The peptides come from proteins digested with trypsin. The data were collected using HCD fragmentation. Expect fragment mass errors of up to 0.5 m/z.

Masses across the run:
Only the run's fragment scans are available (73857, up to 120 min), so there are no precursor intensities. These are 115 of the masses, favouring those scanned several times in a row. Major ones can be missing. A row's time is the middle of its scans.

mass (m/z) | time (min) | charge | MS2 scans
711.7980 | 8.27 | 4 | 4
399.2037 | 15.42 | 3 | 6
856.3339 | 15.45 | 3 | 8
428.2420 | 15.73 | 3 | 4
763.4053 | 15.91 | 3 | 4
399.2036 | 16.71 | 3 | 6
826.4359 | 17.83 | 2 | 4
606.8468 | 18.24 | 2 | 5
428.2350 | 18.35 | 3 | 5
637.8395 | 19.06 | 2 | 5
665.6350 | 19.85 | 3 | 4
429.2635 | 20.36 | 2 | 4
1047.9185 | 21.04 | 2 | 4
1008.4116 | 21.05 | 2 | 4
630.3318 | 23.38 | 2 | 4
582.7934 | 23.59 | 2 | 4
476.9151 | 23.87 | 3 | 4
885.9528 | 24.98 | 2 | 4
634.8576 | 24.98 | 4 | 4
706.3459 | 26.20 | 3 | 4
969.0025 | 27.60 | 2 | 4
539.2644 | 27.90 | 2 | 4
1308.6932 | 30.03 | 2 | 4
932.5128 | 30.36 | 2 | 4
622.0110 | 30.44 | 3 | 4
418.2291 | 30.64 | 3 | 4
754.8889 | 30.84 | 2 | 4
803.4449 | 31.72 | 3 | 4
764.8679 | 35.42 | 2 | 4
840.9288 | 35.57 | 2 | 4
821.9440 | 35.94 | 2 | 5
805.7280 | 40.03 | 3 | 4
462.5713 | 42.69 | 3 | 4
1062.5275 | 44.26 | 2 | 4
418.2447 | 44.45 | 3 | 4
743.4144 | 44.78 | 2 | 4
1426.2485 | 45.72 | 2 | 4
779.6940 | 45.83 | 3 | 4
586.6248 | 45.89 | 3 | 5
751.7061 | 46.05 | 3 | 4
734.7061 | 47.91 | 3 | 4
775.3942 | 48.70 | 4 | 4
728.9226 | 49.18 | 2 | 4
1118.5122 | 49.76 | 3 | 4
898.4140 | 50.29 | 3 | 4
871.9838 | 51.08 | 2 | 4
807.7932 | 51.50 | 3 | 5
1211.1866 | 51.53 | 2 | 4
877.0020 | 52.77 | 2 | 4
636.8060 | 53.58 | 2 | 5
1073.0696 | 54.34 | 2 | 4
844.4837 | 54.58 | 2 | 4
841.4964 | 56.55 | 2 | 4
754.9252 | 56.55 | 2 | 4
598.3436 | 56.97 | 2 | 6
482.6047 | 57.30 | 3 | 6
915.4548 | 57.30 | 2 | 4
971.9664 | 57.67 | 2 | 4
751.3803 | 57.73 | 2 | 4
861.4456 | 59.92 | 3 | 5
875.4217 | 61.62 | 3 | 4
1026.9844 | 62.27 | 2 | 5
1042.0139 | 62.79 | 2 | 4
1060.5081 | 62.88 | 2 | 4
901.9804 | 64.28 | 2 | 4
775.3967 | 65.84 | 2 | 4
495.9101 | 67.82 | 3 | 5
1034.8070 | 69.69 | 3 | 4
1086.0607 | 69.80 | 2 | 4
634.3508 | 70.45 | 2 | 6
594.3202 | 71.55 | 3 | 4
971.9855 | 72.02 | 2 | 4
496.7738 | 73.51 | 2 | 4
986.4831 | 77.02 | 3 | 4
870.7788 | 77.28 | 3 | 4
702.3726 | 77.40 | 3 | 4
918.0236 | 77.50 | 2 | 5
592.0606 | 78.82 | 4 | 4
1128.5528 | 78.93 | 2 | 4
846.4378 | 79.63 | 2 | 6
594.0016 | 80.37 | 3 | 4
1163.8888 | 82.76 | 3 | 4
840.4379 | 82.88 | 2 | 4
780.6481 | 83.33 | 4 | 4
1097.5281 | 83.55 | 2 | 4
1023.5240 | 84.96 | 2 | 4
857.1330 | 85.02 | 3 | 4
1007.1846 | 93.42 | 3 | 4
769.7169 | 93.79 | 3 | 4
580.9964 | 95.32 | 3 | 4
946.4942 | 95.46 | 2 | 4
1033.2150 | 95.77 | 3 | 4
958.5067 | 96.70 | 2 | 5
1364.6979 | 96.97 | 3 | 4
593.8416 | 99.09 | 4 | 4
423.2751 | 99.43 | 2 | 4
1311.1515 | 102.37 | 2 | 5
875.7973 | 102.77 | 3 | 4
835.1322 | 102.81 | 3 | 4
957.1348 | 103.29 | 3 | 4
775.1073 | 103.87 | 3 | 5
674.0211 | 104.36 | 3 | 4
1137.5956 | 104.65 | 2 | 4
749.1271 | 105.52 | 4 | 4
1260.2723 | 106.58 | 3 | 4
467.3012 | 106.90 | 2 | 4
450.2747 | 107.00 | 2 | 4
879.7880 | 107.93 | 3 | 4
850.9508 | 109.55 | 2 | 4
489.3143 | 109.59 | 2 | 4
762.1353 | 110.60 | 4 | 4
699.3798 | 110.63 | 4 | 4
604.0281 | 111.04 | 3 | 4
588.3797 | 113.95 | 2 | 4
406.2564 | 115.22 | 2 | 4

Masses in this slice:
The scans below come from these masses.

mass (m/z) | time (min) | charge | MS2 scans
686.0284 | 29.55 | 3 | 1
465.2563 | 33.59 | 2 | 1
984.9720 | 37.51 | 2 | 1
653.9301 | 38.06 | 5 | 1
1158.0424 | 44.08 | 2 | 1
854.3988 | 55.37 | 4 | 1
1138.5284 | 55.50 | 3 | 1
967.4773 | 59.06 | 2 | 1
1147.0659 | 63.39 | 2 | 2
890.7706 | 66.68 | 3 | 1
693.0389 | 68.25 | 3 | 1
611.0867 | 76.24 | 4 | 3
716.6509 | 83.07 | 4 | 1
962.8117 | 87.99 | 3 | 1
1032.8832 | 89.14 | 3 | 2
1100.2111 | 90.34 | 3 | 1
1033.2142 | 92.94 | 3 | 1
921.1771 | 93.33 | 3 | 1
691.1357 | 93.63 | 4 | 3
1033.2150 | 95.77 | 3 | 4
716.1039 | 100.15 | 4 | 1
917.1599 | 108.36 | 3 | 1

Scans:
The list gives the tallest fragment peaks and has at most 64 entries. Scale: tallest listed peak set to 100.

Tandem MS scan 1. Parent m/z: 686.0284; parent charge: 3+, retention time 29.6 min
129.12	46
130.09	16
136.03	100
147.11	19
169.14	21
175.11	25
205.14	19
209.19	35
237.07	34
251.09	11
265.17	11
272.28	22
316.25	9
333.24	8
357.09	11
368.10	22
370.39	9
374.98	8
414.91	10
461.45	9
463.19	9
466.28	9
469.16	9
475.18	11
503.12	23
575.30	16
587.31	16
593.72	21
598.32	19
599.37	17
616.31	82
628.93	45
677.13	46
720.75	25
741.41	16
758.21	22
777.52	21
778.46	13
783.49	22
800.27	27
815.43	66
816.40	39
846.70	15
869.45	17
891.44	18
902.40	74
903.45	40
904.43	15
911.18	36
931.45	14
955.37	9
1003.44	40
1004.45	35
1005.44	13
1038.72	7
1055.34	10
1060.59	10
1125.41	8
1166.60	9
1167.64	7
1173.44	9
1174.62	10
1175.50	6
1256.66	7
Explained peaks:
136.03,Y immonium
616.31,b5
129.12,y1-H2O
628.93,y10^2
800.27,b7
720.75,y12^2
503.12,b4
777.52,y13^2
147.11,y1
891.44,b15^2
931.45,y7
251.09,b2
1060.59,y8
466.28,y7^2
955.37,b16^2
1125.41,b10
1256.66,y10
Peptide candidates:
1. YSDHIALPVEIEKREEK	secure, 99%

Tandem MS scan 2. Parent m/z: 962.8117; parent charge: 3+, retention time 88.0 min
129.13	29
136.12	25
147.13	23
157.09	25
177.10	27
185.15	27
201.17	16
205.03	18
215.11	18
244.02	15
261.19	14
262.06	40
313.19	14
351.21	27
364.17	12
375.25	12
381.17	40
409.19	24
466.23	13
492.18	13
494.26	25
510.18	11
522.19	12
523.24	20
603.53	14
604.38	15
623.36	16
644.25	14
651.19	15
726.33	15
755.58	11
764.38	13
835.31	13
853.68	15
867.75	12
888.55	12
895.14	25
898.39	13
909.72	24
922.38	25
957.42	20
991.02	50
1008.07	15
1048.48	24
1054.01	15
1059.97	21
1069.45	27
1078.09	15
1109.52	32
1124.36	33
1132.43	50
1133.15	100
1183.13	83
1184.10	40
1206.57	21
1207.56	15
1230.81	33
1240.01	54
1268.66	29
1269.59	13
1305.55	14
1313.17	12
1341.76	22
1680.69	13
Explained peaks:
1183.13,y22^2 or b22^2
1240.01,y23^2
1132.43,y21^2
991.02,y18^2
262.06,b3
381.17,a4
1230.81,y23-H2O^2
129.13,y1-H2O
1268.66,b24^2
351.21,y3
177.10,a2
895.14,y25^3
494.26,a5
409.19,b4
1048.48,y19^2
147.13,y1
1341.76,y25^2
205.03,b2
623.36,b6
244.02,b3-H2O
726.33,y13^2
603.53,y11^2
522.19,y5 or b5
1313.17,y24^2
888.55,b9-H2O
755.58,y21^3
Peptide candidates:
1. GFGFITPADGSK[+43.0058]DVFVHFSAIQGNGFK	favoured, 80%

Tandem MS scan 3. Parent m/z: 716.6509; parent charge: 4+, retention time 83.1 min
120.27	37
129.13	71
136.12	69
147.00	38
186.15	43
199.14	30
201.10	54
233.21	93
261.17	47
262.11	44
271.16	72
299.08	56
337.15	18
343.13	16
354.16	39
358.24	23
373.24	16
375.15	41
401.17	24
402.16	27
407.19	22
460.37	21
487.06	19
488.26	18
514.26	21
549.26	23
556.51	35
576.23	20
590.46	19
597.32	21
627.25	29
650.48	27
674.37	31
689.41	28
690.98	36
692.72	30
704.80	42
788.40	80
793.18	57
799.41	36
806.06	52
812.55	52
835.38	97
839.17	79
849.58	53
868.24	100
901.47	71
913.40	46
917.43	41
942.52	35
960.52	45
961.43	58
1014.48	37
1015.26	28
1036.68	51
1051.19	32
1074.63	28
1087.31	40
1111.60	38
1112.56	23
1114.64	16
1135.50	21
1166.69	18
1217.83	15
Explained peaks:
788.40,y7
129.13,b2 or y1-H2O
901.47,y8
299.08,b4
1036.68,y19^2
262.11,y2
186.15,b3
375.15,y3
1087.31,y20^2
1111.60,y10
147.00,y1
1014.48,y9
556.51,y10^2
692.72,b20^3
689.41,y6
402.16,a5
1112.56,y10 iso1
549.26,a6
358.24,y3-NH3
488.26,y4
1217.83,y22^2
Peptide candidates:
1. AGGLMFNTGIGQHILKNPLIVNSIIDK	secure, 99%

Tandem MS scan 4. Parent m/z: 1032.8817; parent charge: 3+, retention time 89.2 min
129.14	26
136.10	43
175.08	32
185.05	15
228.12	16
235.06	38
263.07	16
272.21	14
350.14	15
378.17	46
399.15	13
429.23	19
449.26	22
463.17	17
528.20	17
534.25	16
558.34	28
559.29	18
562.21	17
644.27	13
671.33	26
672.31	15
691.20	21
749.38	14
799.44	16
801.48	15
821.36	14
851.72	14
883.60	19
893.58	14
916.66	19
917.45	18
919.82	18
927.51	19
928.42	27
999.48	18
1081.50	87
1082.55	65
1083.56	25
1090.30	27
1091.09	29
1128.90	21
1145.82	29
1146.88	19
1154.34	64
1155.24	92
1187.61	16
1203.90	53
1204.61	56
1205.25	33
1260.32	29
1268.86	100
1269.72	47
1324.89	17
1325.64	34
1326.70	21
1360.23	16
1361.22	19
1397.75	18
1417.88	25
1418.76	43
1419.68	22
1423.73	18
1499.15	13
Explained peaks:
1154.34,y21^2
1204.61,b21-H2O^2
1203.90,y22^2
378.17,b3
136.10,Y immonium
235.06,a2
175.08,y1
558.34,y6
1090.30,y20^2
671.33,y7
1417.88,y26^2
449.26,b4
691.20,b6
927.51,y9
562.21,b5
528.20,y10^2
1324.89,y24^2
1360.23,y25^2
263.07,b2
534.25,a5
799.44,y8
672.31,y7 iso1
801.48,b14^2
350.14,a3
1499.15,y27^2
Peptide candidates:
1. VYDALEVQNGNERLVLEVQQQLGGGIVR	secure, 99%

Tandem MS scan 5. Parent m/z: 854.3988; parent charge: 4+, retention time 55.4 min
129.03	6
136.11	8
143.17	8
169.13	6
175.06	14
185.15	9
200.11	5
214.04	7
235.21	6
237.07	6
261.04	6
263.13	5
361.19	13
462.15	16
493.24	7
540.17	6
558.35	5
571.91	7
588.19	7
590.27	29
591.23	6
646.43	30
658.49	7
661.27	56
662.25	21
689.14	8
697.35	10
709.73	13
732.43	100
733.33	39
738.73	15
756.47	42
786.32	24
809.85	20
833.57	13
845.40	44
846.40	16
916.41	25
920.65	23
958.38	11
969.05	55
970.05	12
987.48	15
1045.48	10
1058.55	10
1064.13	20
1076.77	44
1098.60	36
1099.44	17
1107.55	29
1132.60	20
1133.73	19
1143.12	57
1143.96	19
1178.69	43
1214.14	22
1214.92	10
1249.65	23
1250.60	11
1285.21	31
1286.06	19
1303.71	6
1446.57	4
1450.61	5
Explained peaks:
732.43,y7
1143.12,b20^2
661.27,y6
845.40,y8
1178.69,b21^2
733.33,y7 iso1
1098.60,b19-H2O^2
1285.21,b24^2
1107.55,b19^2
590.27,y5
916.41,y9
786.32,b21^3
1249.65,b23^2
1214.14,b22^2
662.25,y6 iso1
1064.13,b18^2
809.85,b22^3
846.40,y8 iso1
462.15,y4
738.73,b19^3
987.48,y10
175.06,y1
709.73,b18^3
361.19,y3
833.57,b23^3
1058.55,y11
261.04,b2
591.23,y5 iso1
Peptide candidates:
1. MEAERLAQMQQLSHQDDDSAAAAALAAQTGER picked at isotope +1	probable, 90%

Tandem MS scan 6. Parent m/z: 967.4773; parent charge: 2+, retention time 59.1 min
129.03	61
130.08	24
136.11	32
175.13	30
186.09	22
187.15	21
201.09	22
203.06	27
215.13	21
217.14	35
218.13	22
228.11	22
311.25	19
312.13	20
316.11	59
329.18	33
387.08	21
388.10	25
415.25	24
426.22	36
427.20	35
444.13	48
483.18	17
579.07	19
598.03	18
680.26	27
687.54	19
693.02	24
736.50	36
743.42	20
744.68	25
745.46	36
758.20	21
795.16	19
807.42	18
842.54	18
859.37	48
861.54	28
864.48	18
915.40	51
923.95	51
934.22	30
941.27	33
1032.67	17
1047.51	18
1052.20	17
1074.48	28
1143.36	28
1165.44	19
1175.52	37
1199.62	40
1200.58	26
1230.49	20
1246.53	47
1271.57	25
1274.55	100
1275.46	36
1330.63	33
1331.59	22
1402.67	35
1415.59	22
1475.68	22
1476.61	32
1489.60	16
Explained peaks:
1274.55,b12
859.37,b16^2
1175.52,b11
1275.46,b12 iso1
745.46,b14^2
217.14,y2
1402.67,b13
175.13,a2
1074.48,b10
203.06,b2
388.10,b4
842.54,y8-H2O
1489.60,b14
Peptide candidates:
1. MAGQMGNERVTVQSLDVV	secure, 99%

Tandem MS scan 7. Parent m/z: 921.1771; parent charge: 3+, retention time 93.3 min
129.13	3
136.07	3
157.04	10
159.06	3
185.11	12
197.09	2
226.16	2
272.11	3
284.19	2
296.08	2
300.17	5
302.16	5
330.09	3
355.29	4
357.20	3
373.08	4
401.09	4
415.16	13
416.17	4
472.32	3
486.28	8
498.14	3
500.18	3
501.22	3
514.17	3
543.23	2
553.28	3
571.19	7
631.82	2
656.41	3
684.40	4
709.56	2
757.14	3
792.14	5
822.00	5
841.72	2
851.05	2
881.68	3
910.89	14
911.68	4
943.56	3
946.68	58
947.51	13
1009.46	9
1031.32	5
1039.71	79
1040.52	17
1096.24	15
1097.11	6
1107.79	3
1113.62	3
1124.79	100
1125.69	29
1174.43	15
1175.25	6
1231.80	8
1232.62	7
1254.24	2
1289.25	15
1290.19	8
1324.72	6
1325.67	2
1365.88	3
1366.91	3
Explained peaks:
1124.79,y20^2
1039.71,y18^2
946.68,y17^2
1096.24,y19^2
1289.25,y23^2
1174.43,y21^2
415.16,b4
185.11,b2
157.04,a2 or y1-H2O
1231.80,y22^2
571.19,b6
1324.72,y24^2
300.17,b3
792.14,y14^2
684.40,b7
943.56,y8
136.07,Y immonium
514.17,b5
472.32,y8^2
272.11,a3
159.06,W immonium
553.28,b6-H2O
841.72,y15^2
Peptide candidates:
1. LADDVGIWPLVVIRGDVHYVQIGAR	secure, 99%

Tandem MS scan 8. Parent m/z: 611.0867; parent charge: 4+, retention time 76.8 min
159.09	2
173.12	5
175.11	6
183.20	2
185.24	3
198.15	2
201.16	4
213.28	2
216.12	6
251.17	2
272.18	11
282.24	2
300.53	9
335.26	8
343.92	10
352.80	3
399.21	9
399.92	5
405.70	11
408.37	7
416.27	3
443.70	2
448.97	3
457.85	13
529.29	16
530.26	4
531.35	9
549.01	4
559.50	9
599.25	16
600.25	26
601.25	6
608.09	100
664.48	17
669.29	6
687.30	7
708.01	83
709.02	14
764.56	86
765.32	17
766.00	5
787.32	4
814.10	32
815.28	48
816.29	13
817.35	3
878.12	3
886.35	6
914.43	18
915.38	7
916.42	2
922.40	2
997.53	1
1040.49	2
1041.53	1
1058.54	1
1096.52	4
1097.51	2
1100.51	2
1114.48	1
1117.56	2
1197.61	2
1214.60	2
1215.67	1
Explained peaks:
608.09,y10^2
764.56,y13^2
708.01,y12^2
815.28,b8
814.10,y14^2
600.25,b6
914.43,b9
664.48,y11^2
529.29,b5
816.29,b8 iso1
457.85,b9^2
272.18,b2
399.21,b4-NH3 or b8-H2O^2
300.53,b6^2
559.50,y9^2
531.35,y4
335.26,b7-H2O^2
408.37,b8^2
687.30,b7
915.38,b9 iso1
175.11,y1
669.29,b7-H2O
601.25,b6 iso1
1096.52,b11-H2O
530.26,b5 iso1
787.32,a8
878.12,y15^2
416.27,b4
1117.56,y9
1214.60,y10
1114.48,b11
1215.67,y10 iso1
Peptide candidates:
1. RN[+0.9840]SGLASQVISLPPFQVDLSRR	favoured, 75%
2. RN[+0.9840]SGLASQVISIPPFQVDLSRR	outside chance, 20%

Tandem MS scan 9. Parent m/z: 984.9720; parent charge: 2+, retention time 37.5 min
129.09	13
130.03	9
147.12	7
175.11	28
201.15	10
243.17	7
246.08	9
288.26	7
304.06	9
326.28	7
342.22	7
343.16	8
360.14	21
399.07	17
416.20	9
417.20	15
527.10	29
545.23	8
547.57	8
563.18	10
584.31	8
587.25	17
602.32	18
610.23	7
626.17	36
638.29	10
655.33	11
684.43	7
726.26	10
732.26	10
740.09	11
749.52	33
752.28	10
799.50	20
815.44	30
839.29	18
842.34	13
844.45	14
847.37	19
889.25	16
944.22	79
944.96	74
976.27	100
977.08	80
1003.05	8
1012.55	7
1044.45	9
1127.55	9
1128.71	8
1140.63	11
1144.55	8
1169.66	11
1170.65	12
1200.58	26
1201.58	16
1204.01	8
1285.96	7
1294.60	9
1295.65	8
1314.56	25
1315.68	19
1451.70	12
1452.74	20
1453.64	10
Explained peaks:
976.27,prec-H2O^2
175.11,y1
1200.58,y10
1314.56,y11
847.37,y14^2
1315.68,y11 iso1
602.32,y5
1201.58,y10 iso1
417.20,y3
844.45,y7
1451.70,y12
655.33,b5
752.28,b6-NH3
638.29,b5-NH3
726.26,y12^2
563.18,b9^2 or y9-H2O^2
304.06,y2
545.23,y4
584.31,y5-H2O
684.43,b11^2
1012.55,b8
Peptide candidates:
1. QM[+15.9949]NQHNGWLLEGQIER	secure, 99%

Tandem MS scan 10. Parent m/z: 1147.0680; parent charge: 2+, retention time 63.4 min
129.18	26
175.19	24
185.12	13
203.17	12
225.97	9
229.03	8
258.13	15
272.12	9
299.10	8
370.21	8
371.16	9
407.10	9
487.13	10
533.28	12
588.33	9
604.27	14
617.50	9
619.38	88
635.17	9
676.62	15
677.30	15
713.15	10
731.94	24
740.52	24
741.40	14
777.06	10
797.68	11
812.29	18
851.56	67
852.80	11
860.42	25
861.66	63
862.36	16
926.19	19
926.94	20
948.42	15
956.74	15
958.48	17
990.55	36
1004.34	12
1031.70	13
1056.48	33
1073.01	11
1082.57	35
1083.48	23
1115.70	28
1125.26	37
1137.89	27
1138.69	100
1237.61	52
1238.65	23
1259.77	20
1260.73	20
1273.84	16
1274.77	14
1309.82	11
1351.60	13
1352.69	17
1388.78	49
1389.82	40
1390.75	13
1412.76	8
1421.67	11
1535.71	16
Explained peaks:
619.38,y10^2
861.66,y7
1237.61,y10
990.55,y17^2
1056.48,b10
1137.89,prec-H2O^2
175.19,y1
1238.65,y10 iso1
812.29,b8
1352.69,y11
1535.71,y13-NH3
185.12,b2
777.06,y13^2
487.13,y4-NH3
272.12,y2-NH3
635.17,y5
Peptide candidates:
1. IAEQEGIAEDGYRLIMNTNR	secure, 99%

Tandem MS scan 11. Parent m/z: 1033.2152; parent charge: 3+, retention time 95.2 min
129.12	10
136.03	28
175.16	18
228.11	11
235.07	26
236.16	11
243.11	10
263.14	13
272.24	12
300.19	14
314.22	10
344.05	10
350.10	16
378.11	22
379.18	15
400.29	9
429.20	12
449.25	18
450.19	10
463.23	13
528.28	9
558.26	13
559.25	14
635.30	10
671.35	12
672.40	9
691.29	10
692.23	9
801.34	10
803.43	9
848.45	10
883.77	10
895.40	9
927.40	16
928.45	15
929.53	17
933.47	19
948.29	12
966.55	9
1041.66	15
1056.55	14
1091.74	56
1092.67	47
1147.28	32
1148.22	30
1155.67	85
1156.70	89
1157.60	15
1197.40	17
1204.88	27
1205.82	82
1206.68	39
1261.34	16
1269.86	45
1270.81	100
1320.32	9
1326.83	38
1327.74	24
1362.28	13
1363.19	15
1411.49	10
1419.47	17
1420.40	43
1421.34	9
Explained peaks:
1270.81,b22^2
1155.67,y11
136.03,Y immonium
235.07,a2
378.11,b3
175.16,y1
449.25,b4
350.10,a3
1056.55,y10
558.26,y6
263.14,b2
948.29,y17^2
671.35,y7
883.77,y16^2
801.34,b14^2
691.29,b6
803.43,y22^3
400.29,y8^2
Peptide candidates:
1. VYDALEVQNGNERLVLEVQQ[+0.9840]QLGGGIVR	uncertain, 40%
2. VYDALEVQNGNERLVLEVQ[+0.9840]QQLGGGIVR	outside chance, 30%
3. VYDALEVQNGNERLVLEVQQQ[+0.9840]LGGGIVR	outside chance, 25%

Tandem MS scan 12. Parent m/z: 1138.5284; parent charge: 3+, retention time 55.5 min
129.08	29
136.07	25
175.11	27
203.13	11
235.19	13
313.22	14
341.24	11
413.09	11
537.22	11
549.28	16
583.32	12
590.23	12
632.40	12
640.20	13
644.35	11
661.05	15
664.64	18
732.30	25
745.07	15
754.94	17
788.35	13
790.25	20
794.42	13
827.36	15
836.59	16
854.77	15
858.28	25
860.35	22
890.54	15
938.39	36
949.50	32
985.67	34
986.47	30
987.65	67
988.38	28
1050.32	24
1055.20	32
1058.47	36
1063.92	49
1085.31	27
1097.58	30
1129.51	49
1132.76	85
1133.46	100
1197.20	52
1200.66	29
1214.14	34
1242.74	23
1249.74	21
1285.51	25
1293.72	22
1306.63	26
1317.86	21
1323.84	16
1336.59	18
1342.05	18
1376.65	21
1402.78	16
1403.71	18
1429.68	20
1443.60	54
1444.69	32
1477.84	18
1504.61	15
Explained peaks:
1132.76,prec-H2O^3
987.65,y10
1129.51,y12
1063.92,b18^2
1058.47,y11
1214.14,b22^2
1055.20,b18-H2O^2
949.50,y19^2
1200.66,y13
175.11,y1
732.30,y7
1285.51,b24^2
1249.74,b23^2
1429.68,b12
1342.05,b25^2
1403.71,b27-H2O^2
1402.78,y15
661.05,y6
827.36,b14^2 or y8-H2O
590.23,y5
644.35,y14^2 or y6-NH3
Peptide candidates:
1. MEAERLAQMQQLSHQDDDSAAAAALAAQTGER	secure, 98%

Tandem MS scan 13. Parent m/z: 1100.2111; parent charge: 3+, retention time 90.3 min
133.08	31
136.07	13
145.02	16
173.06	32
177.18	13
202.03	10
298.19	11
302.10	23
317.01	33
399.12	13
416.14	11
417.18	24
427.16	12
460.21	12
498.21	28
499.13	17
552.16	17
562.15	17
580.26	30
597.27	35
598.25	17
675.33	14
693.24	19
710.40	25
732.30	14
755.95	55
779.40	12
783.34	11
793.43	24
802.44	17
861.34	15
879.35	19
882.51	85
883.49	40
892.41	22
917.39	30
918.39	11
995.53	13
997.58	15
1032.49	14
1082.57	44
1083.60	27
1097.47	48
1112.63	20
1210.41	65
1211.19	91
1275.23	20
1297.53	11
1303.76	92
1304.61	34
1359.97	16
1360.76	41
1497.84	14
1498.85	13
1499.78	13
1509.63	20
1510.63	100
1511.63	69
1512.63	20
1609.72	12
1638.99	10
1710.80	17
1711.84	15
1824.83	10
Explained peaks:
1510.63,y13
1303.76,y24^2
1511.63,y13 iso1
1210.41,y22^2
755.95,y13^2
173.06,b2
580.26,b5
917.39,y8
417.18,b4
1275.23,y23^2
1112.63,y20^2
879.35,b8
693.24,b6
552.16,a5
562.15,b5-H2O
1710.80,y15
802.44,y7
145.02,a2
1711.84,y15 iso1
997.58,y18^2
861.34,b8-H2O
732.30,b7-H2O
675.33,b6-H2O
1032.49,y9
399.12,b4-H2O
136.07,Y immonium
1609.72,y14
918.39,y8 iso1
Peptide candidates:
1. TAEDYLGEPVTEAVITVPAYFN[+0.9840]DAQRQATK	probable, 90%

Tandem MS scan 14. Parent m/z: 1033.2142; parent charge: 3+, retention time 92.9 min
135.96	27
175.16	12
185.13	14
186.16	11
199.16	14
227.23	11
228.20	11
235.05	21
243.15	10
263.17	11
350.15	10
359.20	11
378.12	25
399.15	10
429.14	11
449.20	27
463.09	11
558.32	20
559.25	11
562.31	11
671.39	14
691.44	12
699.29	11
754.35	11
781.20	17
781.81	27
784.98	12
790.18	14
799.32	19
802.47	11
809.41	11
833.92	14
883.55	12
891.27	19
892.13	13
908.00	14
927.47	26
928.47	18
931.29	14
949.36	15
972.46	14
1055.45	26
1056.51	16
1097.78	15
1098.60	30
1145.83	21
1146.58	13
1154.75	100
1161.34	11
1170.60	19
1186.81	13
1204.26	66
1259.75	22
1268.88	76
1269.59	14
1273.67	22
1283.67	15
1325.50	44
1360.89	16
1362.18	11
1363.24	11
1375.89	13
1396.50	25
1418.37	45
Compared with scan 4, the neutral mass is about 1.00 Da heavier. Shared peaks include that scan's b6, y1, y6, y7, y8, y9, y22^2 and y26^2.
Explained peaks:
1154.75,y11 or y21^2
1268.88,y23^2
1204.26,y22^2
1418.37,y26^2
1325.50,y24^2
135.96,Y immonium
449.20,b4
927.47,y9
1055.45,y10
378.12,b3
1396.50,y13
235.05,a2
558.32,y6
799.32,y8
928.47,y9 iso1
1056.51,y10 iso1
1360.89,y25^2
1283.67,y12
908.00,b16^2
671.39,y7
972.46,b17^2
790.18,b7
691.44,b6
175.16,y1
562.31,b5
263.17,b2
350.15,a3
Peptide candidates:
1. VYDALEVQN[+0.9840]GNERLVLEVQQQLGGGIVR	uncertain, 55%
2. VYDALEVQNGN[+0.9840]ERLVLEVQQQLGGGIVR	outside chance, 10%
3. VYDALEVQ[+0.9840]NGNERLVLEVQQQLGGGIVR	outside chance, 5%

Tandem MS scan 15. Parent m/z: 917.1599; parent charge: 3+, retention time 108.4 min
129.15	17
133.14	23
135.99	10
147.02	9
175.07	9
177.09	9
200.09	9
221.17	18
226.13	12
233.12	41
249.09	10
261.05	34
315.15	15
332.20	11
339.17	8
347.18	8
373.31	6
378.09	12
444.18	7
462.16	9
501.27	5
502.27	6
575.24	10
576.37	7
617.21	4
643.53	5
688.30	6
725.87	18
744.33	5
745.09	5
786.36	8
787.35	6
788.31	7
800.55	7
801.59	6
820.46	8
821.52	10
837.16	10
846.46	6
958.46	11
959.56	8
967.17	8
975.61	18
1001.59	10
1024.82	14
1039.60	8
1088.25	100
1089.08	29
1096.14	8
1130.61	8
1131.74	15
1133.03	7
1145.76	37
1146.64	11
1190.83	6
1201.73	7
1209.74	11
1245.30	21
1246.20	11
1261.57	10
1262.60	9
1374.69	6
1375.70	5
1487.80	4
Explained peaks:
1088.25,y19^2
233.12,a2
1145.76,y20^2
261.05,b2
1245.30,y22^2
975.61,y17^2
725.87,y19^3
129.15,y1-H2O
1209.74,y21^2
332.20,b3
1261.57,y11
837.16,y15^2
575.24,b5
135.99,Y immonium
147.02,y1
1039.60,y18^2
1130.61,y10
444.18,y4
1374.69,y12
373.31,y3
744.33,y13^2
1487.80,y13
Peptide candidates:
1. LFAQDPQLYADIIMSSERNLALIK	secure, 99%

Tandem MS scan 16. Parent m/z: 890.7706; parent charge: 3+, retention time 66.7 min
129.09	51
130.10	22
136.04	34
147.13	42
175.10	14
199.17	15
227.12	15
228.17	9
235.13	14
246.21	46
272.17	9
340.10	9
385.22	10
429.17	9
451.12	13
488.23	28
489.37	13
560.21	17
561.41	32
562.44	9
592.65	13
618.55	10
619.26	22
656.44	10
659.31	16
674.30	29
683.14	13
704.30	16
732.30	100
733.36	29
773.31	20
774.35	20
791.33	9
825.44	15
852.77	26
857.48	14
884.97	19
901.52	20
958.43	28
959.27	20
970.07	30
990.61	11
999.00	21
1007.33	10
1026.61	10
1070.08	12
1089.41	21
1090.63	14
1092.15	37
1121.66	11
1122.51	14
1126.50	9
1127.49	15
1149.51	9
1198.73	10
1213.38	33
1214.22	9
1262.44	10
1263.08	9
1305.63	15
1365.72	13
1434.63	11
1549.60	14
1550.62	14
Explained peaks:
732.30,b6
129.09,y1-H2O
246.21,y2
147.13,y1
1092.15,b19^2
136.04,Y immonium
1213.38,b21^2
561.41,y10^2
970.07,y17^2
733.36,b6 iso1
674.30,y6
958.43,b8
488.23,y4
619.26,b5
1089.41,b9
999.00,b17^2
959.27,b8 iso1
773.31,y7
901.52,y8
884.97,prec-H2O^3
704.30,a6
1305.63,b11
1549.60,b13
1550.62,b13 iso1
683.14,y12^2
1365.72,y12
1434.63,b12
1121.66,y10
1026.61,y18^2
1262.44,b22^2
385.22,b3
791.33,y14^2
272.17,b2
Peptide candidates:
1. DRIYALPEMSEEDGYKVADLEVK	secure, 99%

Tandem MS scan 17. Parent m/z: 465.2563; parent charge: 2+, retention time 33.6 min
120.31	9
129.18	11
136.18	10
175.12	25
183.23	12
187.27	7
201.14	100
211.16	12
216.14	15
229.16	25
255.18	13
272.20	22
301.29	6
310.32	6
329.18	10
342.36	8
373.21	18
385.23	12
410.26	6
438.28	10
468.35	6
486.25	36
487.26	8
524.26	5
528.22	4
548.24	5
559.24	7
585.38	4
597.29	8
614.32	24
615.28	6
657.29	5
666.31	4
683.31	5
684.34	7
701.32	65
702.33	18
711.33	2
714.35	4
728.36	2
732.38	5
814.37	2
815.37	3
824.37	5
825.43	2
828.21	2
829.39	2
Explained peaks:
201.14,a2
701.32,y6
486.25,y4
229.16,b2
175.12,y1
614.32,y5
272.20,y2
702.33,y6 iso1
373.21,y3
255.18,y2-NH3
211.16,b2-H2O
487.26,y4 iso1
597.29,y5-NH3
342.36,y6-H2O^2
684.34,y6-NH3
468.35,y4-H2O
615.28,y5 iso1
683.31,y6-H2O
814.37,y7
Peptide candidates:
1. DLSQLTPR	secure, 99%

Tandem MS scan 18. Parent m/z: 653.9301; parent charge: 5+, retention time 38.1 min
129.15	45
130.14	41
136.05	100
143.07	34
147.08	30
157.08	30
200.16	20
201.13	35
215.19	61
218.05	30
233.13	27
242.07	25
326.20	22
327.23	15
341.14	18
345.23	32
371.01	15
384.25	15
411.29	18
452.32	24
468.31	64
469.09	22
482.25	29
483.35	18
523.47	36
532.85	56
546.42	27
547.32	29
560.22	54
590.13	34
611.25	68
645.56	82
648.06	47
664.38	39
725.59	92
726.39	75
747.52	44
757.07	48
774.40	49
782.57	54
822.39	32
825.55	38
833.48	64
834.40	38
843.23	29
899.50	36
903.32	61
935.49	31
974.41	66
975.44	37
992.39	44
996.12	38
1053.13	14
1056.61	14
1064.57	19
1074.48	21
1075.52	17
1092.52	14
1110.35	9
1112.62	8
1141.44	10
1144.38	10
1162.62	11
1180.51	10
Explained peaks:
136.05,Y immonium
725.59,y6
645.56,y18^3
833.48,y16^2
468.31,y8^2
215.19,a2
532.85,y9^2
782.57,y23^3 or y15^2
129.15,y1-H2O
747.52,y14^2
992.39,b8
664.38,y19^3
996.12,y19^2
825.55,y24^3
345.23,y3
935.49,y8
147.08,y1
482.25,y4
546.42,b9^2
326.20,b3-H2O
1074.48,b9-NH3
1064.57,y9
1075.52,b9-NH3 iso1
1092.52,b21-H2O^2
1162.62,b10 or y10-NH3
Peptide candidates:
1. EITREYEAVAIGHMTAGGTVDEPISRHPTK	secure, 99%

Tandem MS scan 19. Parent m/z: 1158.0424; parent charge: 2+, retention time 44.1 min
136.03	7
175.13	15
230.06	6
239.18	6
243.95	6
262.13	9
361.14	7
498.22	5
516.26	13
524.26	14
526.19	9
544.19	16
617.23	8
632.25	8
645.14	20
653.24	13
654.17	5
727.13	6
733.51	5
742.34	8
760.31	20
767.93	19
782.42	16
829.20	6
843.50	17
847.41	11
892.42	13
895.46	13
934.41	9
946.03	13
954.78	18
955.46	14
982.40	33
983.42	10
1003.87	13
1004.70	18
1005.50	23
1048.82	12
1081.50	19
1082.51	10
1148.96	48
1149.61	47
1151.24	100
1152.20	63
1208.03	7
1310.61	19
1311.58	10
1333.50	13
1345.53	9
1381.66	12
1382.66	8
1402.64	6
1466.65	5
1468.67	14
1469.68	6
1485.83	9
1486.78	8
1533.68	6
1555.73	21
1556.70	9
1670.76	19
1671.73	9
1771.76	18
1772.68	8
Explained peaks:
1148.96,prec-H2O^2
982.40,y8
1005.50,y18^2 or b10
1555.73,y14
645.14,b6
760.31,b7
1670.76,y15
1081.50,y9
1310.61,y11
1771.76,y16
782.42,y6
544.19,b5
175.13,y1
1468.67,y13
946.03,y17-H2O^2
895.46,y7
1333.50,b13
653.24,y5
516.26,a5
1381.66,y12
847.41,b8
1082.51,y9 iso1
1311.58,y11 iso1
983.42,y8 iso1
934.41,b9
1671.73,y15 iso1
1556.70,y14 iso1
262.13,y2
526.19,b5-H2O
1772.68,y16 iso1
742.34,b7-H2O
617.23,a6
1382.66,y12 iso1
136.03,Y immonium
829.20,b8-H2O
243.95,y2-H2O
1469.68,y13 iso1
1533.68,b15
1402.64,b14-H2O
654.17,y5 iso1
Peptide candidates:
1. FASTHTDSSAQTVSLEDYISR	secure, 99%

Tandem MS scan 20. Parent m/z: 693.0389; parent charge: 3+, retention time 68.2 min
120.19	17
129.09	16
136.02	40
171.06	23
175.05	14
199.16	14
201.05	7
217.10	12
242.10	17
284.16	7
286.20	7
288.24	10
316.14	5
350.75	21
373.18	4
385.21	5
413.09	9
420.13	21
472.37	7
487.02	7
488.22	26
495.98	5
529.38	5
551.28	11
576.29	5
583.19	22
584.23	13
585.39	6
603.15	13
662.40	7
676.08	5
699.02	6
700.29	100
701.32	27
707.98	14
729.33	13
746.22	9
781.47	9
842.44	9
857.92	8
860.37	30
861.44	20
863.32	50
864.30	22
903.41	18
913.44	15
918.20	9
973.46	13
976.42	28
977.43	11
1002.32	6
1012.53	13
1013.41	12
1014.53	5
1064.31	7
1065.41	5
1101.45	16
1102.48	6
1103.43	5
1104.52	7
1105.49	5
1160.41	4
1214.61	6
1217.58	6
Explained peaks:
700.29,y6
863.32,y7
136.02,Y immonium
860.37,b8
976.42,y8
701.32,y6 iso1
488.22,y4
171.06,a2
864.30,y7 iso1
350.75,y6^2
861.44,b8 iso1
1101.45,b10
199.16,b2
175.05,y1
729.33,b7
973.46,b9
603.15,y5
551.28,b10^2
977.43,y8 iso1
288.24,y2
842.44,b8-H2O
1104.52,y9
286.20,b3
1214.61,b11
1217.58,y10
1102.48,b10 iso1
1105.49,y9 iso1
Peptide candidates:
1. VVSKDSLMLQLYPDAELR	secure, 99%

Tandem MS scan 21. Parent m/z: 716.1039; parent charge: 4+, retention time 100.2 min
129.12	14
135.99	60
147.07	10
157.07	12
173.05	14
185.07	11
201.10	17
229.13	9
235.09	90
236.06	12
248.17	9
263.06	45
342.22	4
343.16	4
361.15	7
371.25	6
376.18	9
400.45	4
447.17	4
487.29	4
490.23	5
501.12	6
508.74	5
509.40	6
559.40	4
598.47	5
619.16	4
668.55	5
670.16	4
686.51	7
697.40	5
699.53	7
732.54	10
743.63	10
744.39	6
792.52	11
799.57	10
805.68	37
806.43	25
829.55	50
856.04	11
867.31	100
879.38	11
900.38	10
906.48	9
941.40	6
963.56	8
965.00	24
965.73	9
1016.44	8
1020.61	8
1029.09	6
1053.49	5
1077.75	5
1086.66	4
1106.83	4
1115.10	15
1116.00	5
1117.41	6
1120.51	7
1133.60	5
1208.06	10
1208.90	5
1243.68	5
Explained peaks:
867.31,y23^3
235.09,a2
135.99,Y immonium
829.55,y22^3
263.06,b2
805.68,y13^2
965.00,y16^2
1115.10,y19^2
129.12,y1-H2O
879.38,y7
856.04,y14^2
732.54,y6
147.07,y1
743.63,y19^3
799.57,b15^2
1208.06,y21^2
376.18,b3
248.17,y2
1016.44,y8
686.51,y17^3
361.15,y3
1029.09,y17^2
1117.41,y9
697.40,y11^2
1243.68,y22^2
1133.60,b11-H2O
490.23,y4
619.16,y5
447.17,b4
1086.66,y18^2
559.40,y9^2
Peptide candidates:
1. YVLAGEGN[+0.9840]KAFTSEEFTHFLEELTK	favoured, 80%

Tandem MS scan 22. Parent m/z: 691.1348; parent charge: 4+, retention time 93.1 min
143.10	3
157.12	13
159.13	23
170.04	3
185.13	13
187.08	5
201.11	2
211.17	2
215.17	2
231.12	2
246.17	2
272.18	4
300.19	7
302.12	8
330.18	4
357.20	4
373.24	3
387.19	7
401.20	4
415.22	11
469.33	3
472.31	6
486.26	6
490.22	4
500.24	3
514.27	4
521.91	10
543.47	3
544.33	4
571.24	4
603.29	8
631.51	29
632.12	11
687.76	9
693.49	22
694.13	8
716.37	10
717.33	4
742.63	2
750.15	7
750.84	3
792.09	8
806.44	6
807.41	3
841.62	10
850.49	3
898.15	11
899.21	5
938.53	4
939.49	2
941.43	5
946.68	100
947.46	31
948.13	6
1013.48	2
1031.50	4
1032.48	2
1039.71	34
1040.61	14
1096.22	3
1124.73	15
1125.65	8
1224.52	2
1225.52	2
Same neutral mass as scan 7, at another charge and at about the same time. Recurring here: scan 7's b6, y8^2, y14^2, y15^2, y17^2, y18^2, y19^2 and y20^2.
Explained peaks:
946.68,y17^2
1039.71,y18^2
159.13,W immonium
693.49,y18^3
1124.73,y20^2
157.12,a2 or y1-H2O
185.13,b2
898.15,y16^2
415.22,b4
521.91,y9^2
841.62,y15^2
792.09,y14^2
300.19,b3
472.31,y8^2
806.44,y7
544.33,y5
272.18,a3
571.24,b6
514.27,b5
807.41,y7 iso1
1096.22,y19^2
742.63,y13^2
246.17,y2
Peptide candidates:
1. LADDVGIWPLVVIRGDVHYVQIGAR	secure, 99%

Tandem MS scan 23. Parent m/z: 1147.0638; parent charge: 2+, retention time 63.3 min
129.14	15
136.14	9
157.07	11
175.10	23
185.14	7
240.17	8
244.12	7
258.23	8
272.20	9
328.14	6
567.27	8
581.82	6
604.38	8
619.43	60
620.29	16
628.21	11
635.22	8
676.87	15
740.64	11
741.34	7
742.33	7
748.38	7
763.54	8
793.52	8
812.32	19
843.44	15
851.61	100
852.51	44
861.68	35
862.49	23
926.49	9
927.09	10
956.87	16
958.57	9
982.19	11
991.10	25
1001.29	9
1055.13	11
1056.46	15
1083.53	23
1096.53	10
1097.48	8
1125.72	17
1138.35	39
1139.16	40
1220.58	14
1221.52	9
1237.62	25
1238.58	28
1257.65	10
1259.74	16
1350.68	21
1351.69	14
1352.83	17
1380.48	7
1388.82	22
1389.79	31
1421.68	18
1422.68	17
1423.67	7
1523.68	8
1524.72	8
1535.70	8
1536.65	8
The same precursor as scan 10 and at about the same time. The peaks in common include that scan's b2, b8, b10, y1, y5, y10 and y10^2.
Explained peaks:
619.43,y10^2
1138.35,prec-H2O^2
861.68,y15^2 or y7
1237.62,y10
175.10,y1
812.32,b8
1056.46,b10
843.44,y7-H2O
676.87,y11^2
1220.58,y10-NH3
157.07,a2 or y1-H2O
1055.13,y18^2
628.21,b6
1096.53,b11-NH3
1221.52,y10-NH3 iso1
926.49,y16^2
272.20,y2-NH3
136.14,Y immonium
635.22,y5
1535.70,y13-NH3
1097.48,b11-NH3 iso1
1536.65,y13-NH3 iso1
748.38,y6
741.34,b7
185.14,b2
Peptide candidates:
1. IAEQEGIAEDGYRLIMNTNR	secure, 99%

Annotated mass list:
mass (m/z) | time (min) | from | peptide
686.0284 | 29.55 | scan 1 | YSDHIALPVEIEKREEK
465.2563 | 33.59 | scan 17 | DLSQLTPR
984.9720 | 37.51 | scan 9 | QM[+15.9949]NQHNGWLLEGQIER
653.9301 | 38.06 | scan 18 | EITREYEAVAIGHMTAGGTVDEPISRHPTK
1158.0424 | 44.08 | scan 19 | FASTHTDSSAQTVSLEDYISR
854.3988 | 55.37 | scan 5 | MEAERLAQMQQLSHQDDDSAAAAALAAQTGER picked at isotope +1
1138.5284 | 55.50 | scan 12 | MEAERLAQMQQLSHQDDDSAAAAALAAQTGER
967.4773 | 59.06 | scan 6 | MAGQMGNERVTVQSLDVV
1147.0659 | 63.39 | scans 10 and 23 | IAEQEGIAEDGYRLIMNTNR
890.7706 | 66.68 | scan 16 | DRIYALPEMSEEDGYKVADLEVK
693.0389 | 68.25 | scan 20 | VVSKDSLMLQLYPDAELR
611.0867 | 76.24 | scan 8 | RN[+0.9840]SGLASQVISLPPFQVDLSRR (I or L uncertain)
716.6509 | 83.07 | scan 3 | AGGLMFNTGIGQHILKNPLIVNSIIDK
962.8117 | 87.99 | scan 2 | GFGFITPADGSK[+43.0058]DVFVHFSAIQGNGFK (uncertain)
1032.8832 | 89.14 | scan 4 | VYDALEVQNGNERLVLEVQQQLGGGIVR
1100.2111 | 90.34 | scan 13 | TAEDYLGEPVTEAVITVPAYFN[+0.9840]DAQRQATK
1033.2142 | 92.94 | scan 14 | VYDALEVQN[+0.9840]GNERLVLEVQQQLGGGIVR (uncertain)
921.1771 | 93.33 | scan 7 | LADDVGIWPLVVIRGDVHYVQIGAR
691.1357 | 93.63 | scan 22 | LADDVGIWPLVVIRGDVHYVQIGAR
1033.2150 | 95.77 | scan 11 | VYDALEVQNGNERLVLEVQQ[+0.9840]QLGGGIVR (site uncertain)
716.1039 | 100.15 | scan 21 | YVLAGEGN[+0.9840]KAFTSEEFTHFLEELTK (uncertain)
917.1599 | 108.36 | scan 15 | LFAQDPQLYADIIMSSERNLALIK